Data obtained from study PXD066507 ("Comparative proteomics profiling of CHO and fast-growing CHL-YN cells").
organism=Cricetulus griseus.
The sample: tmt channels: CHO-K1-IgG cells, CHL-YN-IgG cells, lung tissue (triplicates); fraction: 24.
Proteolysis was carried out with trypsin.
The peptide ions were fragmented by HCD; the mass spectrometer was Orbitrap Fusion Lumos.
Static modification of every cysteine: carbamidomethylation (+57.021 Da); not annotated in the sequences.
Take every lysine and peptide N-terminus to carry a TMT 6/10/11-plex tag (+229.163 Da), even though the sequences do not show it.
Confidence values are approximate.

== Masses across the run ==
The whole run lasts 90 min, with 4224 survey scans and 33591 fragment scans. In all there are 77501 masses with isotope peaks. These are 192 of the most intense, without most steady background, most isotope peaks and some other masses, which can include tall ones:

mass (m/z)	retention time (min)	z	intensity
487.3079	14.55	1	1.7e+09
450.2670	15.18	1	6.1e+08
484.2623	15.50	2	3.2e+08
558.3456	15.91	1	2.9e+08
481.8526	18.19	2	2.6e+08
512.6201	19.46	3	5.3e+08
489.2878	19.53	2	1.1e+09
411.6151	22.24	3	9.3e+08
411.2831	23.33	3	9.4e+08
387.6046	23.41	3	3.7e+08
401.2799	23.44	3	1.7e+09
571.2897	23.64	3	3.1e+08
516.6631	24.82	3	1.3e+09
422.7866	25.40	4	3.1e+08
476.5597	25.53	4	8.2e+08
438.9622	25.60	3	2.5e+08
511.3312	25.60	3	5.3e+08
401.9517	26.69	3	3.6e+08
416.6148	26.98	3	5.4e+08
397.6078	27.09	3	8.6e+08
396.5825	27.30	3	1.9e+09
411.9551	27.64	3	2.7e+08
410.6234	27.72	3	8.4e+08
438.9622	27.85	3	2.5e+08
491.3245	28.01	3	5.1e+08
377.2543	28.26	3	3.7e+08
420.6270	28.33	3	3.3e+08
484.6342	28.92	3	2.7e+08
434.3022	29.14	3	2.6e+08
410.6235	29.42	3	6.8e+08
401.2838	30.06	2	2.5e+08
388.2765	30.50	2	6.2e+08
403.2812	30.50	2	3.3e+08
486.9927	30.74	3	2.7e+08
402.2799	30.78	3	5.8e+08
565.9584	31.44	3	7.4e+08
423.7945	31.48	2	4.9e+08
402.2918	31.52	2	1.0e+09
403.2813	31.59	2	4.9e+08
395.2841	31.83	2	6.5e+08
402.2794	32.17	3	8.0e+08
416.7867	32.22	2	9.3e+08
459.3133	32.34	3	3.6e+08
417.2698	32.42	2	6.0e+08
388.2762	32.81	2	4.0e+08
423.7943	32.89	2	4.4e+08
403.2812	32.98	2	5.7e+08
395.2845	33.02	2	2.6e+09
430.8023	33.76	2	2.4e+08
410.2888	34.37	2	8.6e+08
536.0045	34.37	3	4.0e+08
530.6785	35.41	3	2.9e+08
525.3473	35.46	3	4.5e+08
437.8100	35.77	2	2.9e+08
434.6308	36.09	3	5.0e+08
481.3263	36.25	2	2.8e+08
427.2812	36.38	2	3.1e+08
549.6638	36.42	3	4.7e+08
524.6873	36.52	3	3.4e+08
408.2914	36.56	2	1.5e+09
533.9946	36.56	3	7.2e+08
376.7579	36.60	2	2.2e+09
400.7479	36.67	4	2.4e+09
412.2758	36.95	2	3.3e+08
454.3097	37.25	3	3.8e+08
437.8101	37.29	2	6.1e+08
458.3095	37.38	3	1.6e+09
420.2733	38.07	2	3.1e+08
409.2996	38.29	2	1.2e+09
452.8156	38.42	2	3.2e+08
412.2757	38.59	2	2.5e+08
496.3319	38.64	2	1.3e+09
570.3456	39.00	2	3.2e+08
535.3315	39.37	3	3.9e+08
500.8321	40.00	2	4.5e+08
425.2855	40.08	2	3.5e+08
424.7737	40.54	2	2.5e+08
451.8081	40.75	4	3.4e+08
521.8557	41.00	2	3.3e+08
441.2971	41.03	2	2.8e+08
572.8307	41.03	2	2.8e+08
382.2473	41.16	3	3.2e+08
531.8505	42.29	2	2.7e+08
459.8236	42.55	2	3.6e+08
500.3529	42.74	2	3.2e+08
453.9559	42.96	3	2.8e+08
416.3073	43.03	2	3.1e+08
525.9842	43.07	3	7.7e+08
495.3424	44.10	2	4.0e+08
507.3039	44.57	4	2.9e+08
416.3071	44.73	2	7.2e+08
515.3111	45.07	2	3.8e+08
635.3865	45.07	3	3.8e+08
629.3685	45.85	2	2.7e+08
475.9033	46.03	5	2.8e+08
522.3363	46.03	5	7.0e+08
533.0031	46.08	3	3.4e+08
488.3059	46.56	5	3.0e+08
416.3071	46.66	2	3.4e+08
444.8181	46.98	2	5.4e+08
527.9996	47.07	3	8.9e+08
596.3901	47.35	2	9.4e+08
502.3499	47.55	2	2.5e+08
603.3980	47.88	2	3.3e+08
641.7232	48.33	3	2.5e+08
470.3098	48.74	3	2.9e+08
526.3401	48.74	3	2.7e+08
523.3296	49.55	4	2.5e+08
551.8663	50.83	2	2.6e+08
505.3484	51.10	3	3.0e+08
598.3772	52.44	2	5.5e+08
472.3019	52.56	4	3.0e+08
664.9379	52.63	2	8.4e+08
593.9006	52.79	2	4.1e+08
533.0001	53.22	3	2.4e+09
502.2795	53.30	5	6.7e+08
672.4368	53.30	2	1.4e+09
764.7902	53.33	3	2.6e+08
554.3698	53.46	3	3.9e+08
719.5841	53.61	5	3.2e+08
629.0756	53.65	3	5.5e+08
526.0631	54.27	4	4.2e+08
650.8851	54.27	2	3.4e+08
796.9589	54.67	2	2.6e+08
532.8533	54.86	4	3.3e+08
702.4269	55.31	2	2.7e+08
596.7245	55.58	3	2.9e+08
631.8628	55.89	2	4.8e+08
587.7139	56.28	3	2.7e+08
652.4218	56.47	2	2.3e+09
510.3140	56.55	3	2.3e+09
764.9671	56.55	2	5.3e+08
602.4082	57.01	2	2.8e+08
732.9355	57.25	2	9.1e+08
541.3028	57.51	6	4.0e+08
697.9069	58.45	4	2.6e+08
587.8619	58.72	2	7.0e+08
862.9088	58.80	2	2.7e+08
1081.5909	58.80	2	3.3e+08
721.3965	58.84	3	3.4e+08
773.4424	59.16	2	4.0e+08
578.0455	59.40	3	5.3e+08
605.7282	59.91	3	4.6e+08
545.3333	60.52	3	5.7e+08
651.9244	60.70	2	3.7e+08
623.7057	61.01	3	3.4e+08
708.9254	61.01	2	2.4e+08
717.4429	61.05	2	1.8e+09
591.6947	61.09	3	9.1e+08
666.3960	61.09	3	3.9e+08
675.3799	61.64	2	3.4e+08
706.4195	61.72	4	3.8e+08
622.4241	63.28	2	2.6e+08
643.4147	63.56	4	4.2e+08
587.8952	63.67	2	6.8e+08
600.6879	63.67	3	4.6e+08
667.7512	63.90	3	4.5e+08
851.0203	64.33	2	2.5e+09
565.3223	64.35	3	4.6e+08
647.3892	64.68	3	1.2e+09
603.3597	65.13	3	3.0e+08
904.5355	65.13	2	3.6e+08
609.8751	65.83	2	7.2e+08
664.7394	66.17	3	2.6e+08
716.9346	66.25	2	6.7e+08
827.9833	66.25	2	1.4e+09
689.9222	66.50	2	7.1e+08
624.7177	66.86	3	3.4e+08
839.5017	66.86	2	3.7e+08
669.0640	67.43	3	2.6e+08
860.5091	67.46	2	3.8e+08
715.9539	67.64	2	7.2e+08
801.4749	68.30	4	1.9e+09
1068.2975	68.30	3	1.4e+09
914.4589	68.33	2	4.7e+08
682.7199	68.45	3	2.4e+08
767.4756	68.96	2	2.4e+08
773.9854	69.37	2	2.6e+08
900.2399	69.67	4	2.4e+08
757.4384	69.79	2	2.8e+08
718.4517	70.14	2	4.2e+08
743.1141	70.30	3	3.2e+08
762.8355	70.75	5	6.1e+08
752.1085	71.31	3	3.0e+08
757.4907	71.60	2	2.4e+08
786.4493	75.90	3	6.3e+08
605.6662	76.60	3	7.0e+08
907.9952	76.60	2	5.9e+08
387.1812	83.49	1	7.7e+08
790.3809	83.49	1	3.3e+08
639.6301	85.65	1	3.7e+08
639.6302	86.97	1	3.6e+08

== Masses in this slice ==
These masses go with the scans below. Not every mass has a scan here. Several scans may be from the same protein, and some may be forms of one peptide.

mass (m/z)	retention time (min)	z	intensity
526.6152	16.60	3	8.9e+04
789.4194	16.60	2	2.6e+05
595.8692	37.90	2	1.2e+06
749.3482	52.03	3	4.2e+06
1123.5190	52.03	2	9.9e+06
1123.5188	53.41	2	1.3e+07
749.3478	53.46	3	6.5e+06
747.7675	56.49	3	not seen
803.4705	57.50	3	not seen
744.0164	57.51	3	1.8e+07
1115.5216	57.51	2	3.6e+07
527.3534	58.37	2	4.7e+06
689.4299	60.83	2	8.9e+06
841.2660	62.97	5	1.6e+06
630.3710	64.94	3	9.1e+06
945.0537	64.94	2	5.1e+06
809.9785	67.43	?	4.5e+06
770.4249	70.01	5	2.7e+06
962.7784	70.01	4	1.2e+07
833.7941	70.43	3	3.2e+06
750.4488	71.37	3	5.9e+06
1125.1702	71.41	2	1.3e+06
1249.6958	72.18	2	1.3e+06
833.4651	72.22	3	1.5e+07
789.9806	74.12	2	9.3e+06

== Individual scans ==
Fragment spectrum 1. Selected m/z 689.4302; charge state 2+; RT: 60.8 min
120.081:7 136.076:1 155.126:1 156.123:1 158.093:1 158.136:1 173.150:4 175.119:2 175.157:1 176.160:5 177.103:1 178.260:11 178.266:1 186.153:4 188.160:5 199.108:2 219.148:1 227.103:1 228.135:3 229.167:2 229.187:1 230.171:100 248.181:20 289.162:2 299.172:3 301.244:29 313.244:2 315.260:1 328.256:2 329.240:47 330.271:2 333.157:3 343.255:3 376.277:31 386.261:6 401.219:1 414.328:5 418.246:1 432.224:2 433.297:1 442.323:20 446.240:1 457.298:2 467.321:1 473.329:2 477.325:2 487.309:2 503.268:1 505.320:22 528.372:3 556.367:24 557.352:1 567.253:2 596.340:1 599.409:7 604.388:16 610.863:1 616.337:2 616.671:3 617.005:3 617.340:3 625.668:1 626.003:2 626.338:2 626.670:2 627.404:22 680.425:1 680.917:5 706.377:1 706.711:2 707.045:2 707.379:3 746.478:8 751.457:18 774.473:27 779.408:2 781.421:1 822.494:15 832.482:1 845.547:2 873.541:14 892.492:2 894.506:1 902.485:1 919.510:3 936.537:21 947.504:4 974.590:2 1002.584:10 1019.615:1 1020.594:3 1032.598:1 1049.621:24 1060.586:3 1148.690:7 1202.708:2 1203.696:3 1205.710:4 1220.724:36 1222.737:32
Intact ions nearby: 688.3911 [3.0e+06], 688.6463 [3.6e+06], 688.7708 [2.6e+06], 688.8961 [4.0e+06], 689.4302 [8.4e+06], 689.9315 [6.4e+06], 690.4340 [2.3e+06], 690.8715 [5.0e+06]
What each peak is: y1 at 376.277 | y2 at 505.320 | y3 at 604.388 | y4 at 751.457 | y5 at 822.494 | y6 at 936.537 | y7 at 1049.621 | b1 at 329.240 | b2 at 442.323 | b3 at 556.367 | b4 at 627.404 | b5 at 774.473 | b6 at 873.541 | b7 at 1002.584 | y2-H2O at 487.309 | y6-NH3 at 919.510 | y7-NH3 at 1032.598 | a1 at 301.244 | a2 at 414.328 | a3 at 528.372 | a4 at 599.409 | a5 at 746.478 | a6 at 845.547 | a7 at 974.590 | parent-H2O^2+ at 680.425 | parent-NH3^2+ at 680.917 | int. IN at 228.135 | int. INA at 299.172 | int. NAF at 333.157 | int. NAFV at 432.224 | int. INAF at 446.240 | F immonium at 120.081 | cleaved tag at 230.171
Leading candidate: VINAFVEK
Assignment confidence: 0.99

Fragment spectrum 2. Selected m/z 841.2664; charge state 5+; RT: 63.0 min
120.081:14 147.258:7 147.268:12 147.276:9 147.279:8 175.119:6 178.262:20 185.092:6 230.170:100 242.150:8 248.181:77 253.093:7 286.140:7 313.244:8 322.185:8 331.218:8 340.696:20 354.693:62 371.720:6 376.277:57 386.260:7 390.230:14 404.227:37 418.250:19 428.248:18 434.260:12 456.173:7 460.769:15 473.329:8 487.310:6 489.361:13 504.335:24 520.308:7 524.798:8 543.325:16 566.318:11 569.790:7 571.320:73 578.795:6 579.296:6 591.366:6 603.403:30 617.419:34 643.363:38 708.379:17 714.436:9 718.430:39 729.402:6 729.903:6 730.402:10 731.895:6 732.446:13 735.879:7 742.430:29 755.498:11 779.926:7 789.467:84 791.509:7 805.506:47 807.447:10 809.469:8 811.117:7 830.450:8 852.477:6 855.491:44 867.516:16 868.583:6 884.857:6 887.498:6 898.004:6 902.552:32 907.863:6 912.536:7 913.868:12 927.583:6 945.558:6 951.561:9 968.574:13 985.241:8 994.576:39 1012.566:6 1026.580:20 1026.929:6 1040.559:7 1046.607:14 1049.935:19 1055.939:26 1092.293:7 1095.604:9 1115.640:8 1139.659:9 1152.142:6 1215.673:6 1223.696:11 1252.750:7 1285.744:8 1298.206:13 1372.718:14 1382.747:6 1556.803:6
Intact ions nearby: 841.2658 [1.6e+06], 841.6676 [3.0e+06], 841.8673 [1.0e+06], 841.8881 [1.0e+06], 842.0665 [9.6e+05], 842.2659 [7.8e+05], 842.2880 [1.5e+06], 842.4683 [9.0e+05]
What each peak is: y1 at 376.277 | y2 at 489.361 | y3 at 603.403 | y4 at 718.430 | y5 at 855.491 | y5^2+ at 428.248 | y6 at 968.574 | y7 at 1115.640 | y9 at 1285.744 | y11^2+ at 729.402 | y12^2+ at 779.926 | y13^2+ at 830.450 | b2 at 434.260 | b3 at 571.320 | b4 at 708.379 | b4^2+ at 354.693 | b5 at 807.447 | b5^2+ at 404.227 | b6^2+ at 460.769 | b7^2+ at 524.798 | b11^2+ at 867.516 | b15^3+ at 730.402 | b17^2+ at 1215.673 | b8-H2O^2+ at 566.318 | a3 at 543.325 | int. N[+0.9840]GL at 286.140 | int. PDNE at 456.173 | F immonium at 120.081 | cleaved tag at 230.170 | y11^2+ isotope at 729.903
Leading candidate: GFHHVLQTLNKPDNELQLTTGN[+0.9840]GLFIHDNLK
Assignment confidence: 0.90

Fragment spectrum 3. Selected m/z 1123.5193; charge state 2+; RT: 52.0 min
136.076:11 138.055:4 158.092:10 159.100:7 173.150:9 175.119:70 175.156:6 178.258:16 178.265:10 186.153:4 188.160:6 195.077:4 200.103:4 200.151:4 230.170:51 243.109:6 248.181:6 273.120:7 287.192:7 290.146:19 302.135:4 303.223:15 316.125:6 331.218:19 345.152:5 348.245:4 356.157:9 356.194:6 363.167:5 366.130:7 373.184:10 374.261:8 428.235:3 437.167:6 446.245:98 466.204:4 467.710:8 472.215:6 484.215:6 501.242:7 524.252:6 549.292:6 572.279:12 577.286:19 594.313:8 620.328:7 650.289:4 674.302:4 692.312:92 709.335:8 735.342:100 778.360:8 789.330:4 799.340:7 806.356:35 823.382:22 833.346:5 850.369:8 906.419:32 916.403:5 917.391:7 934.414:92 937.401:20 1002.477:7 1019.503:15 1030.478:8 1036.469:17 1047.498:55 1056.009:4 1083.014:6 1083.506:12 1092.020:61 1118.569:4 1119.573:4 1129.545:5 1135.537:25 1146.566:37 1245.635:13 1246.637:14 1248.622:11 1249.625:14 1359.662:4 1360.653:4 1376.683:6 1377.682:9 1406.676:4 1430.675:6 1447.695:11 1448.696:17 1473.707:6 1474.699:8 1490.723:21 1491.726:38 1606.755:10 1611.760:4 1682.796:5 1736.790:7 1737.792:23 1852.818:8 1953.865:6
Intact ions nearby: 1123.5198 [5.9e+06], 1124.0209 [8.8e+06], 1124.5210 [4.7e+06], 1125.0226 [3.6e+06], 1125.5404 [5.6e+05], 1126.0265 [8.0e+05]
What each peak is: y1 at 175.119 | y2 at 290.146 | y6 at 799.340 | b1 at 331.218 | b2 at 446.245 | b3 at 577.286 | b4 at 692.312 | b5 at 806.356 | b6 at 934.414 | b7 at 1047.498 | b8 at 1146.566 | b9 at 1245.635 | b11 at 1447.695 | y1-NH3 at 158.092 | y2-NH3 at 273.120 | y3-CH4SO at 373.184 | y4-CH4SO at 501.242 | y5-CH4SO at 572.279 | y6-CH4SO at 735.342 | y7-CH4SO at 850.369 | y8-CH4SO at 937.401 | y9-CH4SO at 1036.469 | y10-CH4SO at 1135.537 | y11-CH4SO at 1248.622 | y12-CH4SO at 1376.683 | y13-CH4SO at 1490.723 | y15-CH4SO at 1736.790 | b2-H2O at 428.235 | b4-H2O at 674.302 | b5-NH3 at 789.330 | b6-H2O at 916.403 | b6-NH3 at 917.391 | b7-NH3 at 1030.478 | b8-NH3 at 1129.545 | b11-NH3 at 1430.675 | a1 at 303.223 | a3 at 549.292 | a5 at 778.360 | a6 at 906.419 | a7 at 1019.503 | a8 at 1118.569 | int. AQ at 200.103 | int. NQ at 243.109 | int. VSD at 302.135 | int. NQI at 356.194 | int. YAQ at 363.167 | int. SDY at 366.130 | int. SDYA at 437.167 | Y immonium at 136.076 | cleaved tag at 230.170 | a8 isotope at 1119.573 | b9 isotope at 1246.637 | y11-CH4SO isotope at 1249.625 | y12-CH4SO isotope at 1377.682 | b11 isotope at 1448.696
Leading candidate: TDMDNQIVVSDYAQM[+15.9949]DR
Assignment confidence: 0.99

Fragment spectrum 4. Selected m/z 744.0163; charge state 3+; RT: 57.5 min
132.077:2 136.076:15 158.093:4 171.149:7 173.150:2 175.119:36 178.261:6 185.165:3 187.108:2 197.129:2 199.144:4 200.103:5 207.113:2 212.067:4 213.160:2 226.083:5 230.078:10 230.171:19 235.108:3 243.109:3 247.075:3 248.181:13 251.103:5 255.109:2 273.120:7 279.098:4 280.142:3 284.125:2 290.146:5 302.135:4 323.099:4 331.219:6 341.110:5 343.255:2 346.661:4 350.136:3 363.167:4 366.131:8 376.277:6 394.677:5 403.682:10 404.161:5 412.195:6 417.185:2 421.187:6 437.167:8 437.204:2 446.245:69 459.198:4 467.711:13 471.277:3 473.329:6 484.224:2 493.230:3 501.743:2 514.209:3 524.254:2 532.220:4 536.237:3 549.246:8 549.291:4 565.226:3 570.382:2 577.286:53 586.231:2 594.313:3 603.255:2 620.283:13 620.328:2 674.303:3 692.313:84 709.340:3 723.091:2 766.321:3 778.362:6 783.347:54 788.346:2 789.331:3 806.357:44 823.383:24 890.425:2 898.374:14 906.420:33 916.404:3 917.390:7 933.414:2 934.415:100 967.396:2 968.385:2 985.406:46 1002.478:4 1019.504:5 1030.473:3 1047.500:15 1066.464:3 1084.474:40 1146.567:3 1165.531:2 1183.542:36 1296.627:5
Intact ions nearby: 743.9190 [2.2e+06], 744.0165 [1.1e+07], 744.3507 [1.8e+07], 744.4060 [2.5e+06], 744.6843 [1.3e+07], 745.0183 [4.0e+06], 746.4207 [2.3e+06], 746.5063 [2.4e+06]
Against scan 3, this peptide measures about 16.00 Da lighter. Shared peaks include that scan's b3, b4, b5, b6, b7, b8, y1 and y2. Moved by the same mass: scan 3's y6 to 783.347.
What each peak is: y1 at 175.119 | y2 at 290.146 | y3 at 421.187 | y4 at 549.246 | y5 at 620.283 | y6 at 783.347 | y7 at 898.374 | y8 at 985.406 | y9 at 1084.474 | y10 at 1183.542 | y11 at 1296.627 | b1 at 331.219 | b2 at 446.245 | b3 at 577.286 | b4 at 692.313 | b5 at 806.357 | b6 at 934.415 | b7 at 1047.500 | b8 at 1146.567 | y1-NH3 at 158.093 | y2-NH3 at 273.120 | y3-NH3 at 404.161 | y4-NH3 at 532.220 | y5-NH3 at 603.255 | y5-NH3^2+ at 302.135 | y6-NH3 at 766.321 | y8-H2O at 967.396 | y8-NH3 at 968.385 | y9-H2O at 1066.464 | y10-H2O at 1165.531 | b4-H2O at 674.303 | b5-H2O at 788.346 | b5-NH3 at 789.331 | b6-H2O at 916.404 | b6-NH3 at 917.390 | b7-NH3 at 1030.473 | a3 at 549.291 | a5 at 778.362 | a6 at 906.420 | a7 at 1019.504 | int. VV-CO at 171.149 | int. IV-CO at 185.165 | int. VS at 187.108 | int. VV at 199.144 | int. AQ at 200.103 | int. YA-CO at 207.113 | int. IV at 213.160 | int. DN at 230.078 | int. YA at 235.108 | int. NQ at 243.109 | int. DM at 247.075 | int. DY-CO at 251.103 | int. DY at 279.098 | int. DYA at 350.136 | int. YAQ at 363.167 | int. SDY at 366.131 | int. SDYA at 437.167 | Y immonium at 136.076 | cleaved tag at 230.171
Leading candidate: TDMDNQIVVSDYAQMDR
Assignment confidence: 0.99

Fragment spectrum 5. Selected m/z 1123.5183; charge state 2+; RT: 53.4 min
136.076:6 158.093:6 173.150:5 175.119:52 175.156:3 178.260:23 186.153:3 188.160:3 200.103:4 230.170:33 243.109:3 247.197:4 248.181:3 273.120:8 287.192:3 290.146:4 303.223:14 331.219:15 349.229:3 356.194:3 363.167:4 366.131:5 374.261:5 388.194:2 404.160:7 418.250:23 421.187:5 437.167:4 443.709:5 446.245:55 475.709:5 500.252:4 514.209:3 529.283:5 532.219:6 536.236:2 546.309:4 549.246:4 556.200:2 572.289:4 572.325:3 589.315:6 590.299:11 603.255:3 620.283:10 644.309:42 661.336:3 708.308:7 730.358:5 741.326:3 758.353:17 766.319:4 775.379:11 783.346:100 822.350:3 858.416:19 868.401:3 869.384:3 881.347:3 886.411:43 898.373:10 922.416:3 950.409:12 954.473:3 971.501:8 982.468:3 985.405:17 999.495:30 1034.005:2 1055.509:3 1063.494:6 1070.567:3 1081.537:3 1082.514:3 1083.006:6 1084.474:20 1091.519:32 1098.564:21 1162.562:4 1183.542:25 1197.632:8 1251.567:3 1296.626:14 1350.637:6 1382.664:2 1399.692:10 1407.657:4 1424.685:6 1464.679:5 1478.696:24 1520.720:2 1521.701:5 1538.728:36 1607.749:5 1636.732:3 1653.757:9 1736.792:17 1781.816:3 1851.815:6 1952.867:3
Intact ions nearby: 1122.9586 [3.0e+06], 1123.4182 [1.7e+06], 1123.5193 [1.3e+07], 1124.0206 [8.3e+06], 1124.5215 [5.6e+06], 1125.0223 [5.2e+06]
The same precursor as scan 3. A modification may sit on another residue here, which would move the fragments between the two sites. Shared peaks include that scan's b1, b2, y1 and y2.
What each peak is: y1 at 175.119 | y2 at 290.146 | y3 at 421.187 | y4 at 549.246 | y5 at 620.283 | y6 at 783.346 | y7 at 898.373 | y8 at 985.405 | y9 at 1084.474 | y10 at 1183.542 | y11 at 1296.626 | y12 at 1424.685 | y13 at 1538.728 | y14 at 1653.757 | b1 at 331.219 | b2 at 446.245 | b4 at 708.308 | b5 at 822.350 | b6 at 950.409 | b7 at 1063.494 | b8 at 1162.562 | y1-NH3 at 158.093 | y2-NH3 at 273.120 | y3-NH3 at 404.160 | y4-NH3 at 532.219 | y5-NH3 at 603.255 | y6-NH3 at 766.319 | y7-NH3 at 881.347 | y12-NH3 at 1407.657 | y13-H2O at 1520.720 | y13-NH3 at 1521.701 | y14-NH3 at 1636.732 | y15-CH4SO at 1736.792 | y16-CH4SO at 1851.815 | b3-CH4SO at 529.283 | b4-CH4SO at 644.309 | b5-CH4SO at 758.353 | b6-CH4SO at 886.411 | b7-CH4SO at 999.495 | b8-CH4SO at 1098.564 | b9-CH4SO at 1197.632 | b11-CH4SO at 1399.692 | a1 at 303.223 | a2 at 418.250 | a6 at 922.416 | parent-CH4SO^2+ at 1091.519 | int. AQ at 200.103 | int. NQ at 243.109 | int. NQI at 356.194 | int. YAQ at 363.167 | int. SDY at 366.131 | int. SDYA at 437.167 | Y immonium at 136.076 | cleaved tag at 230.170
Leading candidate: TDM[+15.9949]DNQIVVSDYAQMDR
Assignment confidence: 0.99

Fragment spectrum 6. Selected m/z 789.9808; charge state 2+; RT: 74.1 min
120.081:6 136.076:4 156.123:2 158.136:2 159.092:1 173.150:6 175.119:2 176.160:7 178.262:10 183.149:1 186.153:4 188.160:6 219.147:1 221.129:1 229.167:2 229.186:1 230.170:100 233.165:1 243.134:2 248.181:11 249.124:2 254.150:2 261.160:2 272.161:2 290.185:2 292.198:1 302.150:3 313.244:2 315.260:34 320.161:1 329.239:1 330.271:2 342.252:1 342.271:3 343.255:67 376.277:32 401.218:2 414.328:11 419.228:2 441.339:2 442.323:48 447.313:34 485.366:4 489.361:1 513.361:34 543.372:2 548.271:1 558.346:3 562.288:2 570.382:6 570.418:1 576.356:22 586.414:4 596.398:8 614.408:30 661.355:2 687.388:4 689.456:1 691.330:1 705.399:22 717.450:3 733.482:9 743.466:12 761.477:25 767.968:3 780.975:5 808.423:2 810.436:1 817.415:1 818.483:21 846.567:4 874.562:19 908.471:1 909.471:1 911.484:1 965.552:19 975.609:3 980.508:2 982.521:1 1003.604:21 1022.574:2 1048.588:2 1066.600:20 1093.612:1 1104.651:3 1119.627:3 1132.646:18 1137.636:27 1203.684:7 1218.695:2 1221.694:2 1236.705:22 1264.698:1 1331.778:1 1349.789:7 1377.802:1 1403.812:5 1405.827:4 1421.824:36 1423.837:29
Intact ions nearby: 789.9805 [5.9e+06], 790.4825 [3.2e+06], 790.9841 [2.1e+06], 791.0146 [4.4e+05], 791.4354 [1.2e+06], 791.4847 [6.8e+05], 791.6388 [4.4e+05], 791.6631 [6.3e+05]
What each peak is: y1 at 376.277 | y2 at 447.313 | y3 at 576.356 | y4 at 705.399 | y5 at 818.483 | y6 at 965.552 | y7 at 1066.600 | y8 at 1137.636 | y9 at 1236.705 | b1 at 343.255 | b2 at 442.323 | b3 at 513.361 | b4 at 614.408 | b5 at 761.477 | b6 at 874.562 | b7 at 1003.604 | b8 at 1132.646 | b9 at 1203.684 | y3-H2O at 558.346 | y4-H2O at 687.388 | y7-H2O at 1048.588 | y8-H2O at 1119.627 | y9-H2O at 1218.695 | b4-H2O at 596.398 | b5-H2O at 743.466 | a1 at 315.260 | a2 at 414.328 | a3 at 485.366 | a4 at 586.414 | a5 at 733.482 | a6 at 846.567 | a7 at 975.609 | a8 at 1104.651 | parent-H2O^2+ at 780.975 | int. TF-CO at 221.129 | int. FL-CO at 233.165 | int. LE at 243.134 | int. TF at 249.124 | int. VAT-H2O at 254.150 | int. FL at 261.160 | int. VAT at 272.161 | int. ATF-H2O at 302.150 | int. ATF at 320.161 | int. VATF at 419.228 | F immonium at 120.081 | cleaved tag at 230.170
Leading candidate: LVATFLEEAK
Assignment confidence: 0.99

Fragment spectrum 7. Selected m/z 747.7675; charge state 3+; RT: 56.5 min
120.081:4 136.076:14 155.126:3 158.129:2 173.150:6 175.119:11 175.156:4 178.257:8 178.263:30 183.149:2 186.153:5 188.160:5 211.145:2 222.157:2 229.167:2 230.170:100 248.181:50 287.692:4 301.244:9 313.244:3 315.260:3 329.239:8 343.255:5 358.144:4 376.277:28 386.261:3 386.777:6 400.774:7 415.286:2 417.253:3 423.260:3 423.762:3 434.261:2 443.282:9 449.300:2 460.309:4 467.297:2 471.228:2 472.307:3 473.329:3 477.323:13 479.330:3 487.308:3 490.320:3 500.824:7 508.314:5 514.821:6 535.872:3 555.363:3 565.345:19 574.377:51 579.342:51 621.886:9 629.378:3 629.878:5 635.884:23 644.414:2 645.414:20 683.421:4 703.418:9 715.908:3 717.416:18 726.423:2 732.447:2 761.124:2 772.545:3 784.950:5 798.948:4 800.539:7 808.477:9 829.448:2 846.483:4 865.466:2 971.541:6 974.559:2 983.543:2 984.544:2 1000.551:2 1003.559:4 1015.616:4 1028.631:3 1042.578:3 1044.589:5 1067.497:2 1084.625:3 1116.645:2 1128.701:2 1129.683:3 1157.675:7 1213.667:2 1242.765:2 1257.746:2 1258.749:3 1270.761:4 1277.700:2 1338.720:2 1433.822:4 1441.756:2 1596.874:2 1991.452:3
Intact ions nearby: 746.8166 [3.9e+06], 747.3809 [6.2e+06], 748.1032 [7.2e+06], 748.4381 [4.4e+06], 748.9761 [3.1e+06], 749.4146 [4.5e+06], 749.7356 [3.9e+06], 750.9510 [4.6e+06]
What each peak is: y1 at 376.277 | y2 at 477.323 | y3 at 574.377 | y3^2+ at 287.692 | y4 at 645.414 | y5 at 808.477 | y6 at 971.541 | y7 at 1084.625 | y8 at 1213.667 | y10 at 1441.756 | b1 at 329.239 | b2 at 443.282 | b3 at 800.539 | b3^2+ at 400.774 | b4^2+ at 449.300 | b5 at 1028.631 | b5^2+ at 514.821 | b6 at 1157.675 | b6^2+ at 579.342 | b7 at 1270.761 | b7^2+ at 635.884 | b8 at 1433.822 | b8^2+ at 717.416 | b9 at 1596.874 | b9^2+ at 798.948 | a1 at 301.244 | a2 at 415.286 | a3 at 772.545 | a6 at 1129.683 | a7 at 1242.765 | int. PME at 358.144 | int. PMEL at 471.228 | int. NK at 472.307 | Y immonium at 136.076 | cleaved tag at 230.170
Leading candidate: VNKPMELYYAPTK
Assignment confidence: 0.99

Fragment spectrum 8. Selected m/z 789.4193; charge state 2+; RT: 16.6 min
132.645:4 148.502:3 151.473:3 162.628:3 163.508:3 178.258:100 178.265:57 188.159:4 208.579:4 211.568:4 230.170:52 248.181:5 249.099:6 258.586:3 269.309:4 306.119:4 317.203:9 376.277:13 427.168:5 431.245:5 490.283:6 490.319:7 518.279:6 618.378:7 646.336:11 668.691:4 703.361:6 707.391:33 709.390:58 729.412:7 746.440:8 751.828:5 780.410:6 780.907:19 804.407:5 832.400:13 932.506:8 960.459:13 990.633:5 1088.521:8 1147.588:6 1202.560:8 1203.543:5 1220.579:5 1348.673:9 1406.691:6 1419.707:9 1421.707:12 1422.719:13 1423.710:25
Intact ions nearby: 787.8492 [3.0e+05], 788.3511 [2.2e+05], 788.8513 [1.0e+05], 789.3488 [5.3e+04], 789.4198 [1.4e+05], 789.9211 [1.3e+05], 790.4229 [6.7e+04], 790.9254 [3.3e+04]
What each peak is: y1 at 376.277 | y2 at 490.319 | y3 at 618.378 | y4 at 746.440 | y6 at 932.506 | y8 at 1147.588 | b1 at 317.203 | b2 at 431.245 | b3 at 518.279 | b4 at 646.336 | b5 at 703.361 | b6 at 832.400 | b7 at 960.459 | b8 at 1088.521 | b9 at 1202.560 | y4-NH3 at 729.412 | a3 at 490.283 | a6 at 804.407 | parent-H2O^2+ at 780.410 | parent-NH3^2+ at 780.907 | cleaved tag at 230.170
Leading candidate: SNSQGEQQNK
Assignment confidence: 0.99

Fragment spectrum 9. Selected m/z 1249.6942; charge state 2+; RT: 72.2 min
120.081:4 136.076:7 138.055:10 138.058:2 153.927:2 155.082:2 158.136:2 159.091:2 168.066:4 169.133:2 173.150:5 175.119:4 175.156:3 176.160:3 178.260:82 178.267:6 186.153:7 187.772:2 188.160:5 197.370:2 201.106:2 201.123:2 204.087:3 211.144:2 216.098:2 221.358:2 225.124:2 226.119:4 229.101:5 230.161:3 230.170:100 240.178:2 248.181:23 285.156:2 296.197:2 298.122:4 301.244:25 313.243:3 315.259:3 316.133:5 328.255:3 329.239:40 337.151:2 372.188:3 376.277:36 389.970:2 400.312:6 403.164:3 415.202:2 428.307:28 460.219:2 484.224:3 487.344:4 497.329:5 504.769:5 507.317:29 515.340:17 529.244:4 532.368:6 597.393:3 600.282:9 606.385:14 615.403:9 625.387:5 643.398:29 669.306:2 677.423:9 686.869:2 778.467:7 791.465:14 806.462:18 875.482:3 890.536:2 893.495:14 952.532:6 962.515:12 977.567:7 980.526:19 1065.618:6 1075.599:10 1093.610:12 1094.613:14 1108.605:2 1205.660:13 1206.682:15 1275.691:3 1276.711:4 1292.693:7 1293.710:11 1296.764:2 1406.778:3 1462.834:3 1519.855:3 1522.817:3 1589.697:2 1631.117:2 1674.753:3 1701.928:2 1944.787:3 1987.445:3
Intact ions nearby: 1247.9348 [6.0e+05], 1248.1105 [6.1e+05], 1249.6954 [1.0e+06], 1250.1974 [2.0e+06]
What each peak is: y1 at 376.277 | y2 at 507.317 | y3 at 606.385 | y4 at 677.423 | y5 at 791.465 | y6 at 890.536 | y7 at 977.567 | y8 at 1108.605 | y9 at 1205.660 | y10 at 1292.693 | b1 at 329.239 | b2 at 428.307 | b3 at 515.340 | b4 at 643.398 | b5 at 806.462 | b6 at 893.495 | b7 at 980.526 | b8 at 1093.610 | b3-H2O at 497.329 | b4-H2O at 625.387 | b6-H2O at 875.482 | b7-H2O at 962.515 | b8-H2O at 1075.599 | b10-NH3 at 1276.711 | a1 at 301.244 | a2 at 400.312 | a3 at 487.344 | a4 at 615.403 | a5 at 778.467 | a7 at 952.532 | a8 at 1065.618 | int. PM-CO at 201.106 | int. SL at 201.123 | int. SQ at 216.098 | int. PM at 229.101 | int. VNA at 285.156 | int. SPM-H2O at 298.122 | int. SPM at 316.133 | int. SVNA at 372.188 | int. SPMS at 403.164 | int. PMSV at 415.202 | int. PMSVN at 529.244 | int. PMSVNA at 600.282 | Y immonium at 136.076 | cleaved tag at 230.170 | b8 isotope at 1094.613
Leading candidate: VVSQYSSLLSPMSVNAVMK
Assignment confidence: 0.99

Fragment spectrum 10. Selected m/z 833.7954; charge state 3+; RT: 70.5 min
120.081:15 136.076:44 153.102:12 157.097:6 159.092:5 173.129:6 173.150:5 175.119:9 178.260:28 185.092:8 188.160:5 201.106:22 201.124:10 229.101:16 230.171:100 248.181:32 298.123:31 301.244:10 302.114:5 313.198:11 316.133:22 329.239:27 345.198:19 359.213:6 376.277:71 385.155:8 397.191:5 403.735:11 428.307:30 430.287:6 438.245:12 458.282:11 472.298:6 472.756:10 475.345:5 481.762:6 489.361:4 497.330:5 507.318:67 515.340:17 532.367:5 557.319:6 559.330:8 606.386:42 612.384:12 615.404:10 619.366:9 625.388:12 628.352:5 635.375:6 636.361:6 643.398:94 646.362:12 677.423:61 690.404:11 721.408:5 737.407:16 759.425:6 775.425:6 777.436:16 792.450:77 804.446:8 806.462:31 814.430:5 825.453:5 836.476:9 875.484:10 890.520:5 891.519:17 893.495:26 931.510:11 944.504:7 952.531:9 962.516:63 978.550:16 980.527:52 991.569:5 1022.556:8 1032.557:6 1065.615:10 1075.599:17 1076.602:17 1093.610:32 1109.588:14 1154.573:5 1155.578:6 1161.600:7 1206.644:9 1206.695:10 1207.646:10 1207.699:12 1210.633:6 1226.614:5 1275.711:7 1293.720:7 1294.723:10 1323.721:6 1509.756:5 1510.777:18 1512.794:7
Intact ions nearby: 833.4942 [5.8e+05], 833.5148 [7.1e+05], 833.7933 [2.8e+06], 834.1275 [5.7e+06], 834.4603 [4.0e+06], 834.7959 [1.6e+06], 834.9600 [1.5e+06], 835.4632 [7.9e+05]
Compared with scan 9, this peptide measures about 0.99 Da heavier. Shared peaks include that scan's b5, b6, b7, b8, y1, y2, y3 and y4. Moved by the same mass: that scan's y5 to 792.450, y6 to 891.519, y7 to 978.550, y8 to 1109.588, y9 to 1206.644.
What each peak is: y1 at 376.277 | y2 at 507.318 | y3 at 606.386 | y4 at 677.423 | y5 at 792.450 | y6 at 891.519 | y7 at 978.550 | y8 at 1109.588 | y9 at 1206.644 | b1 at 329.239 | b2 at 428.307 | b3 at 515.340 | b4 at 643.398 | b5 at 806.462 | b6 at 893.495 | b7 at 980.527 | b8 at 1093.610 | b9 at 1206.695 | b10 at 1293.720 | y5-NH3 at 775.425 | b3-H2O at 497.330 | b4-H2O at 625.388 | b6-H2O at 875.484 | b7-H2O at 962.516 | b8-H2O at 1075.599 | b10-H2O at 1275.711 | a1 at 301.244 | a4 at 615.404 | a7 at 952.531 | a8 at 1065.615 | int. SP-CO at 157.097 | int. SL-CO at 173.129 | int. SP at 185.092 | int. PM-CO at 201.106 | int. SL at 201.124 | int. PM at 229.101 | int. SPM-H2O at 298.123 | int. SPM at 316.133 | Y immonium at 136.076 | cleaved tag at 230.171 | b8-H2O isotope at 1076.602 | y9 isotope at 1207.646 | b9 isotope at 1207.699 | b10 isotope at 1294.723
Leading candidate: VVSQYSSLLSPMSVN[+0.9840]AVMK
Assignment confidence: 0.99

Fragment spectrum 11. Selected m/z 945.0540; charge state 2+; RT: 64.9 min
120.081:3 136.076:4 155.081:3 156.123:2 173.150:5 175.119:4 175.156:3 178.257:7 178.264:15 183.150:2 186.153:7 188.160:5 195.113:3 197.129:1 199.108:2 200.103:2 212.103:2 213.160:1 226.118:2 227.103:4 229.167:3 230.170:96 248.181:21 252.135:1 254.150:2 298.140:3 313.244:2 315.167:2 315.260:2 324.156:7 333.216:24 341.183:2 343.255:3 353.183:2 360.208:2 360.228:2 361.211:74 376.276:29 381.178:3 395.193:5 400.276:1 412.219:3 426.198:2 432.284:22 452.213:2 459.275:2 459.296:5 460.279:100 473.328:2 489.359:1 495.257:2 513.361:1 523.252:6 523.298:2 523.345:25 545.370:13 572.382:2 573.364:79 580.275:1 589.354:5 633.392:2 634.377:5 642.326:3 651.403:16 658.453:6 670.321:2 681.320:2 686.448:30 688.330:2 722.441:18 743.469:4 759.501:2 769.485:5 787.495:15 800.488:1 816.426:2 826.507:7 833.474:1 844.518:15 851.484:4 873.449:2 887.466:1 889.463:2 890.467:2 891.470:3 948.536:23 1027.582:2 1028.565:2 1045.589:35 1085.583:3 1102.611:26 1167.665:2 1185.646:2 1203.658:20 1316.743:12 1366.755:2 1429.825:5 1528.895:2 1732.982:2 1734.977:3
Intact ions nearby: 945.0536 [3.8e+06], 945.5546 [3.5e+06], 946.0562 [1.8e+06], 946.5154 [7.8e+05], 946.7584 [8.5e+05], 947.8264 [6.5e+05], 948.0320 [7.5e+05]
What each peak is: y1 at 376.276 | y2 at 523.345 | y3 at 651.403 | y4 at 722.441 | y5 at 851.484 | y6 at 948.536 | y7 at 1045.589 | y7^2+ at 523.298 | y8 at 1102.611 | y9 at 1203.658 | y10 at 1316.743 | y11 at 1429.825 | y12 at 1528.895 | b1 at 361.211 | b2 at 460.279 | b3 at 573.364 | b4 at 686.448 | b5 at 787.495 | b6 at 844.518 | b9 at 1167.665 | b11 at 1366.755 | y3-H2O at 633.392 | y3-NH3 at 634.377 | y5-H2O at 833.474 | y7-H2O at 1027.582 | y7-NH3 at 1028.565 | y8-NH3 at 1085.583 | y9-H2O at 1185.646 | b5-H2O at 769.485 | b6-H2O at 826.507 | a1 at 333.216 | a2 at 432.284 | a3 at 545.370 | a4 at 658.453 | a5 at 759.501 | int. GP at 155.081 | int. PP at 195.113 | int. PE-CO at 199.108 | int. AQ at 200.103 | int. VI at 213.160 | int. PE at 227.103 | int. GPP at 252.135 | int. PEA at 298.140 | int. PPE at 324.156 | int. TGPP at 353.183 | int. GPPE at 381.178 | int. PPEA at 395.193 | int. PEAQ at 426.198 | int. PPEAQ at 523.252 | int. PPEAQF at 670.321 | F immonium at 120.081 | cleaved tag at 230.170
Leading candidate: MVIITGPPEAQFK
Assignment confidence: 0.99

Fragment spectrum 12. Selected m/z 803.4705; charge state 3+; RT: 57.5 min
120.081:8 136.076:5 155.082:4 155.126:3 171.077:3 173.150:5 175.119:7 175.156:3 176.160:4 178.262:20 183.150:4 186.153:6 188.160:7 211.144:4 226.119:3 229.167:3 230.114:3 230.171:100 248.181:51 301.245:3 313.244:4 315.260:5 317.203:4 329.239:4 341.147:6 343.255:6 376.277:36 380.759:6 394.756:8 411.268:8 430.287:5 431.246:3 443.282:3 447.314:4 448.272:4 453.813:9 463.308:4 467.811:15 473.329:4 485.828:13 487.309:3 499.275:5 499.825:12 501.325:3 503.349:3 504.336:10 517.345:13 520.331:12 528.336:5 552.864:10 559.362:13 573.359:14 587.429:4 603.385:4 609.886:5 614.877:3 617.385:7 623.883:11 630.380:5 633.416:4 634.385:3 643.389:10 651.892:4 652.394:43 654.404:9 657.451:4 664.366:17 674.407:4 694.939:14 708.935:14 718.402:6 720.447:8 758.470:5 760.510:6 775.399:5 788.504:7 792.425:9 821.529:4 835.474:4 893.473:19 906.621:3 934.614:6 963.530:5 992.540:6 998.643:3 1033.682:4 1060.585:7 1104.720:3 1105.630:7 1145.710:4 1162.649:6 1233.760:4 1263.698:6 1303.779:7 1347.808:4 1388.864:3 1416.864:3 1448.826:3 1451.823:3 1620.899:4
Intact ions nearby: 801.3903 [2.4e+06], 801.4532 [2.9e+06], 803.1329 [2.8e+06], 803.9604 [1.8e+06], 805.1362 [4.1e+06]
What each peak is: y1 at 376.277 | y2 at 504.336 | y3 at 664.366 | y4 at 792.425 | y5 at 893.473 | y6 at 992.540 | y7 at 1105.630 | y8 at 1162.649 | y9 at 1263.698 | y12 at 1620.899 | b1 at 317.203 | b2 at 431.246 | b3 at 788.504 | b3^2+ at 394.756 | b4^2+ at 443.282 | b5 at 998.643 | b5^2+ at 499.825 | b6 at 1145.710 | b6^2+ at 573.359 | b7^2+ at 623.883 | b8 at 1303.779 | b8^2+ at 652.394 | b9 at 1416.864 | b9^2+ at 708.935 | b10^2+ at 758.470 | y2-NH3 at 487.309 | y4-NH3 at 775.399 | b7-H2O^2+ at 614.877 | b8-H2O^2+ at 643.389 | a3 at 760.510 | a9 at 1388.864 | F immonium at 120.081 | cleaved tag at 230.171
Leading candidate: SNKPLFTGLVTQCQK
Assignment confidence: 0.99

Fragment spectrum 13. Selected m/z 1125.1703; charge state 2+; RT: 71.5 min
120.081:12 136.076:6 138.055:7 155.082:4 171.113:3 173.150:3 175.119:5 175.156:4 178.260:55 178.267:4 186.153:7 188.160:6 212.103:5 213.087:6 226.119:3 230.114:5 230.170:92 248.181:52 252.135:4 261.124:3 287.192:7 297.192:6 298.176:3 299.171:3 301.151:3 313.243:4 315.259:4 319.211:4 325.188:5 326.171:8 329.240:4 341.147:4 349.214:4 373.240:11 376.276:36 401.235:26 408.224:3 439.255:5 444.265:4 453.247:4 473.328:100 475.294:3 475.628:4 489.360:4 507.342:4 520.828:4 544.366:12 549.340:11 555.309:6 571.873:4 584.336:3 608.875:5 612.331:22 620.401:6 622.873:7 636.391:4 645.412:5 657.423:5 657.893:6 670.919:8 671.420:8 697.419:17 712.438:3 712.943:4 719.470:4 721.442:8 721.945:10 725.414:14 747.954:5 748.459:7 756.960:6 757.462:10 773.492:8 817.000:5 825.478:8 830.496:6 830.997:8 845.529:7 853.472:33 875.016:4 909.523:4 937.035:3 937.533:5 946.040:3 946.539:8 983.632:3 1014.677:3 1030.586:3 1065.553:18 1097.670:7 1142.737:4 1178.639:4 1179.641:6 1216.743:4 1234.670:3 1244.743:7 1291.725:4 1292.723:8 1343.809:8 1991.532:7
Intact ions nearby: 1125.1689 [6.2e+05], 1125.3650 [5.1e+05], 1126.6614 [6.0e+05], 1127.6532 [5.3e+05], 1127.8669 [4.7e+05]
What each peak is: y1 at 376.276 | y2 at 473.328 | y3 at 544.366 | y4 at 645.412 | y6 at 845.529 | b1 at 287.192 | b2 at 401.235 | b4 at 555.309 | b5 at 612.331 | b6 at 725.414 | b7 at 853.472 | b9 at 1065.553 | b10 at 1178.639 | b11 at 1291.725 | a2 at 373.240 | a5 at 584.336 | a6 at 697.419 | a7 at 825.478 | int. PGG at 212.103 | int. GIQ at 299.171 | int. PGGI at 325.188 | int. PDL at 326.171 | int. QPD at 341.147 | int. PDLL at 439.255 | int. PGGIQ at 453.247 | cleaved tag at 230.170 | b10 isotope at 1179.641
Leading candidate: GNPGGIQPDLLISLTAPK
Assignment confidence: 0.99

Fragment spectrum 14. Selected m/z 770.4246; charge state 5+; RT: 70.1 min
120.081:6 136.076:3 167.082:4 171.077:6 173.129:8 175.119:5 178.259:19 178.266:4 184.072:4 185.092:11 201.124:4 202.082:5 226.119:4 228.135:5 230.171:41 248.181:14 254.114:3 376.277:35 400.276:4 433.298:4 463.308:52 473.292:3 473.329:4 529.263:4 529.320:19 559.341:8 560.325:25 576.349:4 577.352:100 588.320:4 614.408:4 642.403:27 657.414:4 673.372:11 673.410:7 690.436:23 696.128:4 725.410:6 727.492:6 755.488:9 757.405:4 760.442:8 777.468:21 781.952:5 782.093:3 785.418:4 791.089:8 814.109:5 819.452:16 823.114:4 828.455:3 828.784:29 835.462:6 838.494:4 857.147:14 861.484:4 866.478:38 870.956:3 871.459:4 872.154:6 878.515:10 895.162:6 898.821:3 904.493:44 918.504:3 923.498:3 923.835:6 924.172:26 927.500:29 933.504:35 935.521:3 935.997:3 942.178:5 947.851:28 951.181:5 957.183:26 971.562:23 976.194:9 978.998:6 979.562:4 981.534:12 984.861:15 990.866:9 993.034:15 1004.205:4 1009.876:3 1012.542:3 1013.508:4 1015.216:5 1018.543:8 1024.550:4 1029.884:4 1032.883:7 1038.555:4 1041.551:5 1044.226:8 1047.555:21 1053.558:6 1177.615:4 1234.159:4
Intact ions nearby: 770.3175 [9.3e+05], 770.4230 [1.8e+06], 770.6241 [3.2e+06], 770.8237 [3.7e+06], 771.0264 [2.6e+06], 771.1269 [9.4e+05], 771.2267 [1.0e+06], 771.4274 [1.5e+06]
What each peak is: y1 at 376.277 | y2 at 463.308 | y3 at 577.352 | y4 at 690.436 | y5 at 777.468 | y6 at 878.515 | y7 at 979.562 | b2 at 400.276 | b3 at 529.320 | b4 at 642.403 | b5 at 755.488 | b7 at 971.562 | b10^2+ at 673.372 | b13^2+ at 835.462 | b15^2+ at 935.521 | b16^2+ at 993.034 | b18^3+ at 757.405 | b19^3+ at 791.089 | b20^3+ at 828.784 | b21^3+ at 866.478 | b22^3+ at 904.493 | b23^3+ at 933.504 | b24^3+ at 957.183 | b25^3+ at 990.866 | b26^3+ at 1024.550 | b27^3+ at 1053.558 | y3-H2O at 559.341 | y3-NH3 at 560.325 | y4-NH3 at 673.410 | y5-NH3 at 760.442 | y6-NH3 at 861.484 | b19-NH3^2+ at 1177.615 | b20-NH3^2+ at 1234.159 | a4 at 614.408 | a5 at 727.492 | int. LS-CO at 173.129 | int. NS-H2O at 184.072 | int. LS at 201.124 | int. NS at 202.082 | int. VQ at 228.135 | cleaved tag at 230.171
Leading candidate: GLEILTDMSRPVQLSDRETLLNSATTSLNSK
Assignment confidence: 0.99

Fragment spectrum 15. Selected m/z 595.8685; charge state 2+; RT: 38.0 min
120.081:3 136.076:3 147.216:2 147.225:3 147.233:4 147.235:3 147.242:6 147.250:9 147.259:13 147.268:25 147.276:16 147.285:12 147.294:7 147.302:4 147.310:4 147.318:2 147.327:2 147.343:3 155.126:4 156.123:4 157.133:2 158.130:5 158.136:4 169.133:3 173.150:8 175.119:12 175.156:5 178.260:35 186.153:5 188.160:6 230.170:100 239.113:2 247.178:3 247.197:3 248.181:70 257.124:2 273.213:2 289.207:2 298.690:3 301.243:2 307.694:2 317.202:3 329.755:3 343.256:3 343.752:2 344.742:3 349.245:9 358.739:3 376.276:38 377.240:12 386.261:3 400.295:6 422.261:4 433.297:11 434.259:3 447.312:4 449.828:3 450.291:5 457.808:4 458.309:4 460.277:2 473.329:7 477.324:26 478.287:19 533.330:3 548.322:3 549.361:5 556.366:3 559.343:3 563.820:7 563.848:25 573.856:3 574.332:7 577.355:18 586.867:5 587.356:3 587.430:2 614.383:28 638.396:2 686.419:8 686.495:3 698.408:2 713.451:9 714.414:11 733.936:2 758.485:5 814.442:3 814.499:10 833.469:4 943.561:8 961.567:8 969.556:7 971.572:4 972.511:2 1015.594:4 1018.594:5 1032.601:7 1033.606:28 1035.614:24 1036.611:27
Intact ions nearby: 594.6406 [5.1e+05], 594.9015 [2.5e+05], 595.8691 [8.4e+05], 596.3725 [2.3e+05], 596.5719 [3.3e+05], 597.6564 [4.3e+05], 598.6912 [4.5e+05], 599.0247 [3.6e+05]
What each peak is: none
Leading candidate: none found

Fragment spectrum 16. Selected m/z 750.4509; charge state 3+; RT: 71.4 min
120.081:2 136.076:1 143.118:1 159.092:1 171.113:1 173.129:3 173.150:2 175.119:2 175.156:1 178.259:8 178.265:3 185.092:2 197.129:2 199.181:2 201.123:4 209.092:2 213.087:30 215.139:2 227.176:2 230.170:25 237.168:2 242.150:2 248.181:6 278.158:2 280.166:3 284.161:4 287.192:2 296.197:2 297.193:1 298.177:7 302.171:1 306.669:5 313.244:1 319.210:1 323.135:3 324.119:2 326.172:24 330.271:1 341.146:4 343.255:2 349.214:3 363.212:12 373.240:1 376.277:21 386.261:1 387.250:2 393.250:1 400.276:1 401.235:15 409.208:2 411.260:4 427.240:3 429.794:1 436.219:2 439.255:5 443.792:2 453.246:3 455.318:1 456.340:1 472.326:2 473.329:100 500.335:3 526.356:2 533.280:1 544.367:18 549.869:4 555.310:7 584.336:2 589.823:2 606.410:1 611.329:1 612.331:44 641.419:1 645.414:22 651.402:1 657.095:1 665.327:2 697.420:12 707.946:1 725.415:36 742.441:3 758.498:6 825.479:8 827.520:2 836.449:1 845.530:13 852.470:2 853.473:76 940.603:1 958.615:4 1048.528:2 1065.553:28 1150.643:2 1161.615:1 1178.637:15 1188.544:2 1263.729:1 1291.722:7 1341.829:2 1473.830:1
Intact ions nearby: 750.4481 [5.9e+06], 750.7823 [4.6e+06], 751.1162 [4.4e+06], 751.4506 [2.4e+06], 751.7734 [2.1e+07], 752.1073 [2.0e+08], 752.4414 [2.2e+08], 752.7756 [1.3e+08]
The same neutral mass as scan 13, in a different charge state and at about the same time. Shared peaks include scan 13's b9, b10, b11, y1, y2, y3, y4 and y6.
What each peak is: y1 at 376.277 | y2 at 473.329 | y2^2+ at 237.168 | y3 at 544.367 | y4 at 645.414 | y5 at 758.498 | y6 at 845.530 | y7 at 958.615 | b1 at 287.192 | b2 at 401.235 | b4 at 555.310 | b5 at 612.331 | b6 at 725.415 | b7 at 853.473 | b9 at 1065.553 | b10 at 1178.637 | b11 at 1291.722 | y2-H2O at 455.318 | y3-H2O at 526.356 | y6-H2O at 827.520 | y7-H2O at 940.603 | b7-NH3 at 836.449 | b9-NH3 at 1048.528 | b10-NH3 at 1161.615 | b13-H2O at 1473.830 | a2 at 373.240 | a5 at 584.336 | a6 at 697.420 | a7 at 825.479 | a10 at 1150.643 | a11 at 1263.729 | int. GI-CO at 143.118 | int. GI at 171.113 | int. IS-CO at 173.129 | int. PD-CO at 185.092 | int. LT-H2O at 197.129 | int. LL-CO at 199.181 | int. IS at 201.123 | int. PD at 213.087 | int. LT at 215.139 | int. LL at 227.176 | int. IQ at 242.150 | int. SLT-H2O at 284.161 | int. SLT at 302.171 | int. PDL at 326.172 | int. QPD at 341.146 | int. PDLL at 439.255 | int. PGGIQ at 453.246 | cleaved tag at 230.170
Leading candidate: GNPGGIQPDLLISLTAPK
Assignment confidence: 0.99

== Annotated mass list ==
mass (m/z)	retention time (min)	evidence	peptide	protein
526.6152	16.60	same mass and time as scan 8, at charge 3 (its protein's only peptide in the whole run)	SNSQGEQQNK	Daxx (rests on one peptide)
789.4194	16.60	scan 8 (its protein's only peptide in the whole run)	SNSQGEQQNK	Daxx (rests on one peptide)
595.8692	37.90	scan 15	unassigned	-
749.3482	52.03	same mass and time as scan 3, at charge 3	TDMDNQIVVSDYAQM[+15.9949]DR	Cct4
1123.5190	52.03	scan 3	TDMDNQIVVSDYAQM[+15.9949]DR	Cct4
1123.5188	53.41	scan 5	TDM[+15.9949]DNQIVVSDYAQMDR	Cct4
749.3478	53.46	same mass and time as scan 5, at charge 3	TDM[+15.9949]DNQIVVSDYAQMDR	Cct4
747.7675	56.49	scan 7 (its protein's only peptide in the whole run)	VNKPMELYYAPTK	Rnf2 (rests on one peptide)
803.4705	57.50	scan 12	SNKPLFTGLVTQCQK	Naxe
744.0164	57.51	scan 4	TDMDNQIVVSDYAQMDR	Cct4
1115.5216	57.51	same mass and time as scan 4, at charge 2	TDMDNQIVVSDYAQMDR	Cct4
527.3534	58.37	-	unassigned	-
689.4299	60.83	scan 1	VINAFVEK	Serpina1
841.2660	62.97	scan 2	GFHHVLQTLNKPDNELQLTTGN[+0.9840]GLFIHDNLK	Serpina1
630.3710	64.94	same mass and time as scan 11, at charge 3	MVIITGPPEAQFK	Igf2bp2
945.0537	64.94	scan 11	MVIITGPPEAQFK	Igf2bp2
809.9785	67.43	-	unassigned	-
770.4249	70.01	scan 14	GLEILTDMSRPVQLSDRETLLNSATTSLNSK	Cct4
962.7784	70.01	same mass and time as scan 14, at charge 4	GLEILTDMSRPVQLSDRETLLNSATTSLNSK	Cct4
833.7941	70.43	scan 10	VVSQYSSLLSPMSVN[+0.9840]AVMK	Cct4
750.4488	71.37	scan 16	GNPGGIQPDLLISLTAPK	Naxe
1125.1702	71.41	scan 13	GNPGGIQPDLLISLTAPK	Naxe
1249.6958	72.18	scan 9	VVSQYSSLLSPMSVNAVMK	Cct4
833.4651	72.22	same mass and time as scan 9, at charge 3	VVSQYSSLLSPMSVNAVMK	Cct4
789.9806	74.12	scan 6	LVATFLEEAK	Serpina1

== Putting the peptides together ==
- Scans 1, 2 and 6: 3 peptides of Alpha-1-antitrypsin (Serpina1, G3I296). These scans cover residues 114-154 and 175-182 of its 412 residues.
- Scans 3, 4, 5, 9, 10 and 14: 3 peptides of T-complex protein 1 subunit delta (Cct4, A0A8C2MDL6). These scans cover residues 144-193 and 258-274 of its 539 residues.
- Scans 12, 13 and 16: 2 peptides of NAD(P)H-hydrate epimerase (Naxe, A0A8C2MZF4). These scans cover residues 140-154 and 222-239 of its 282 residues.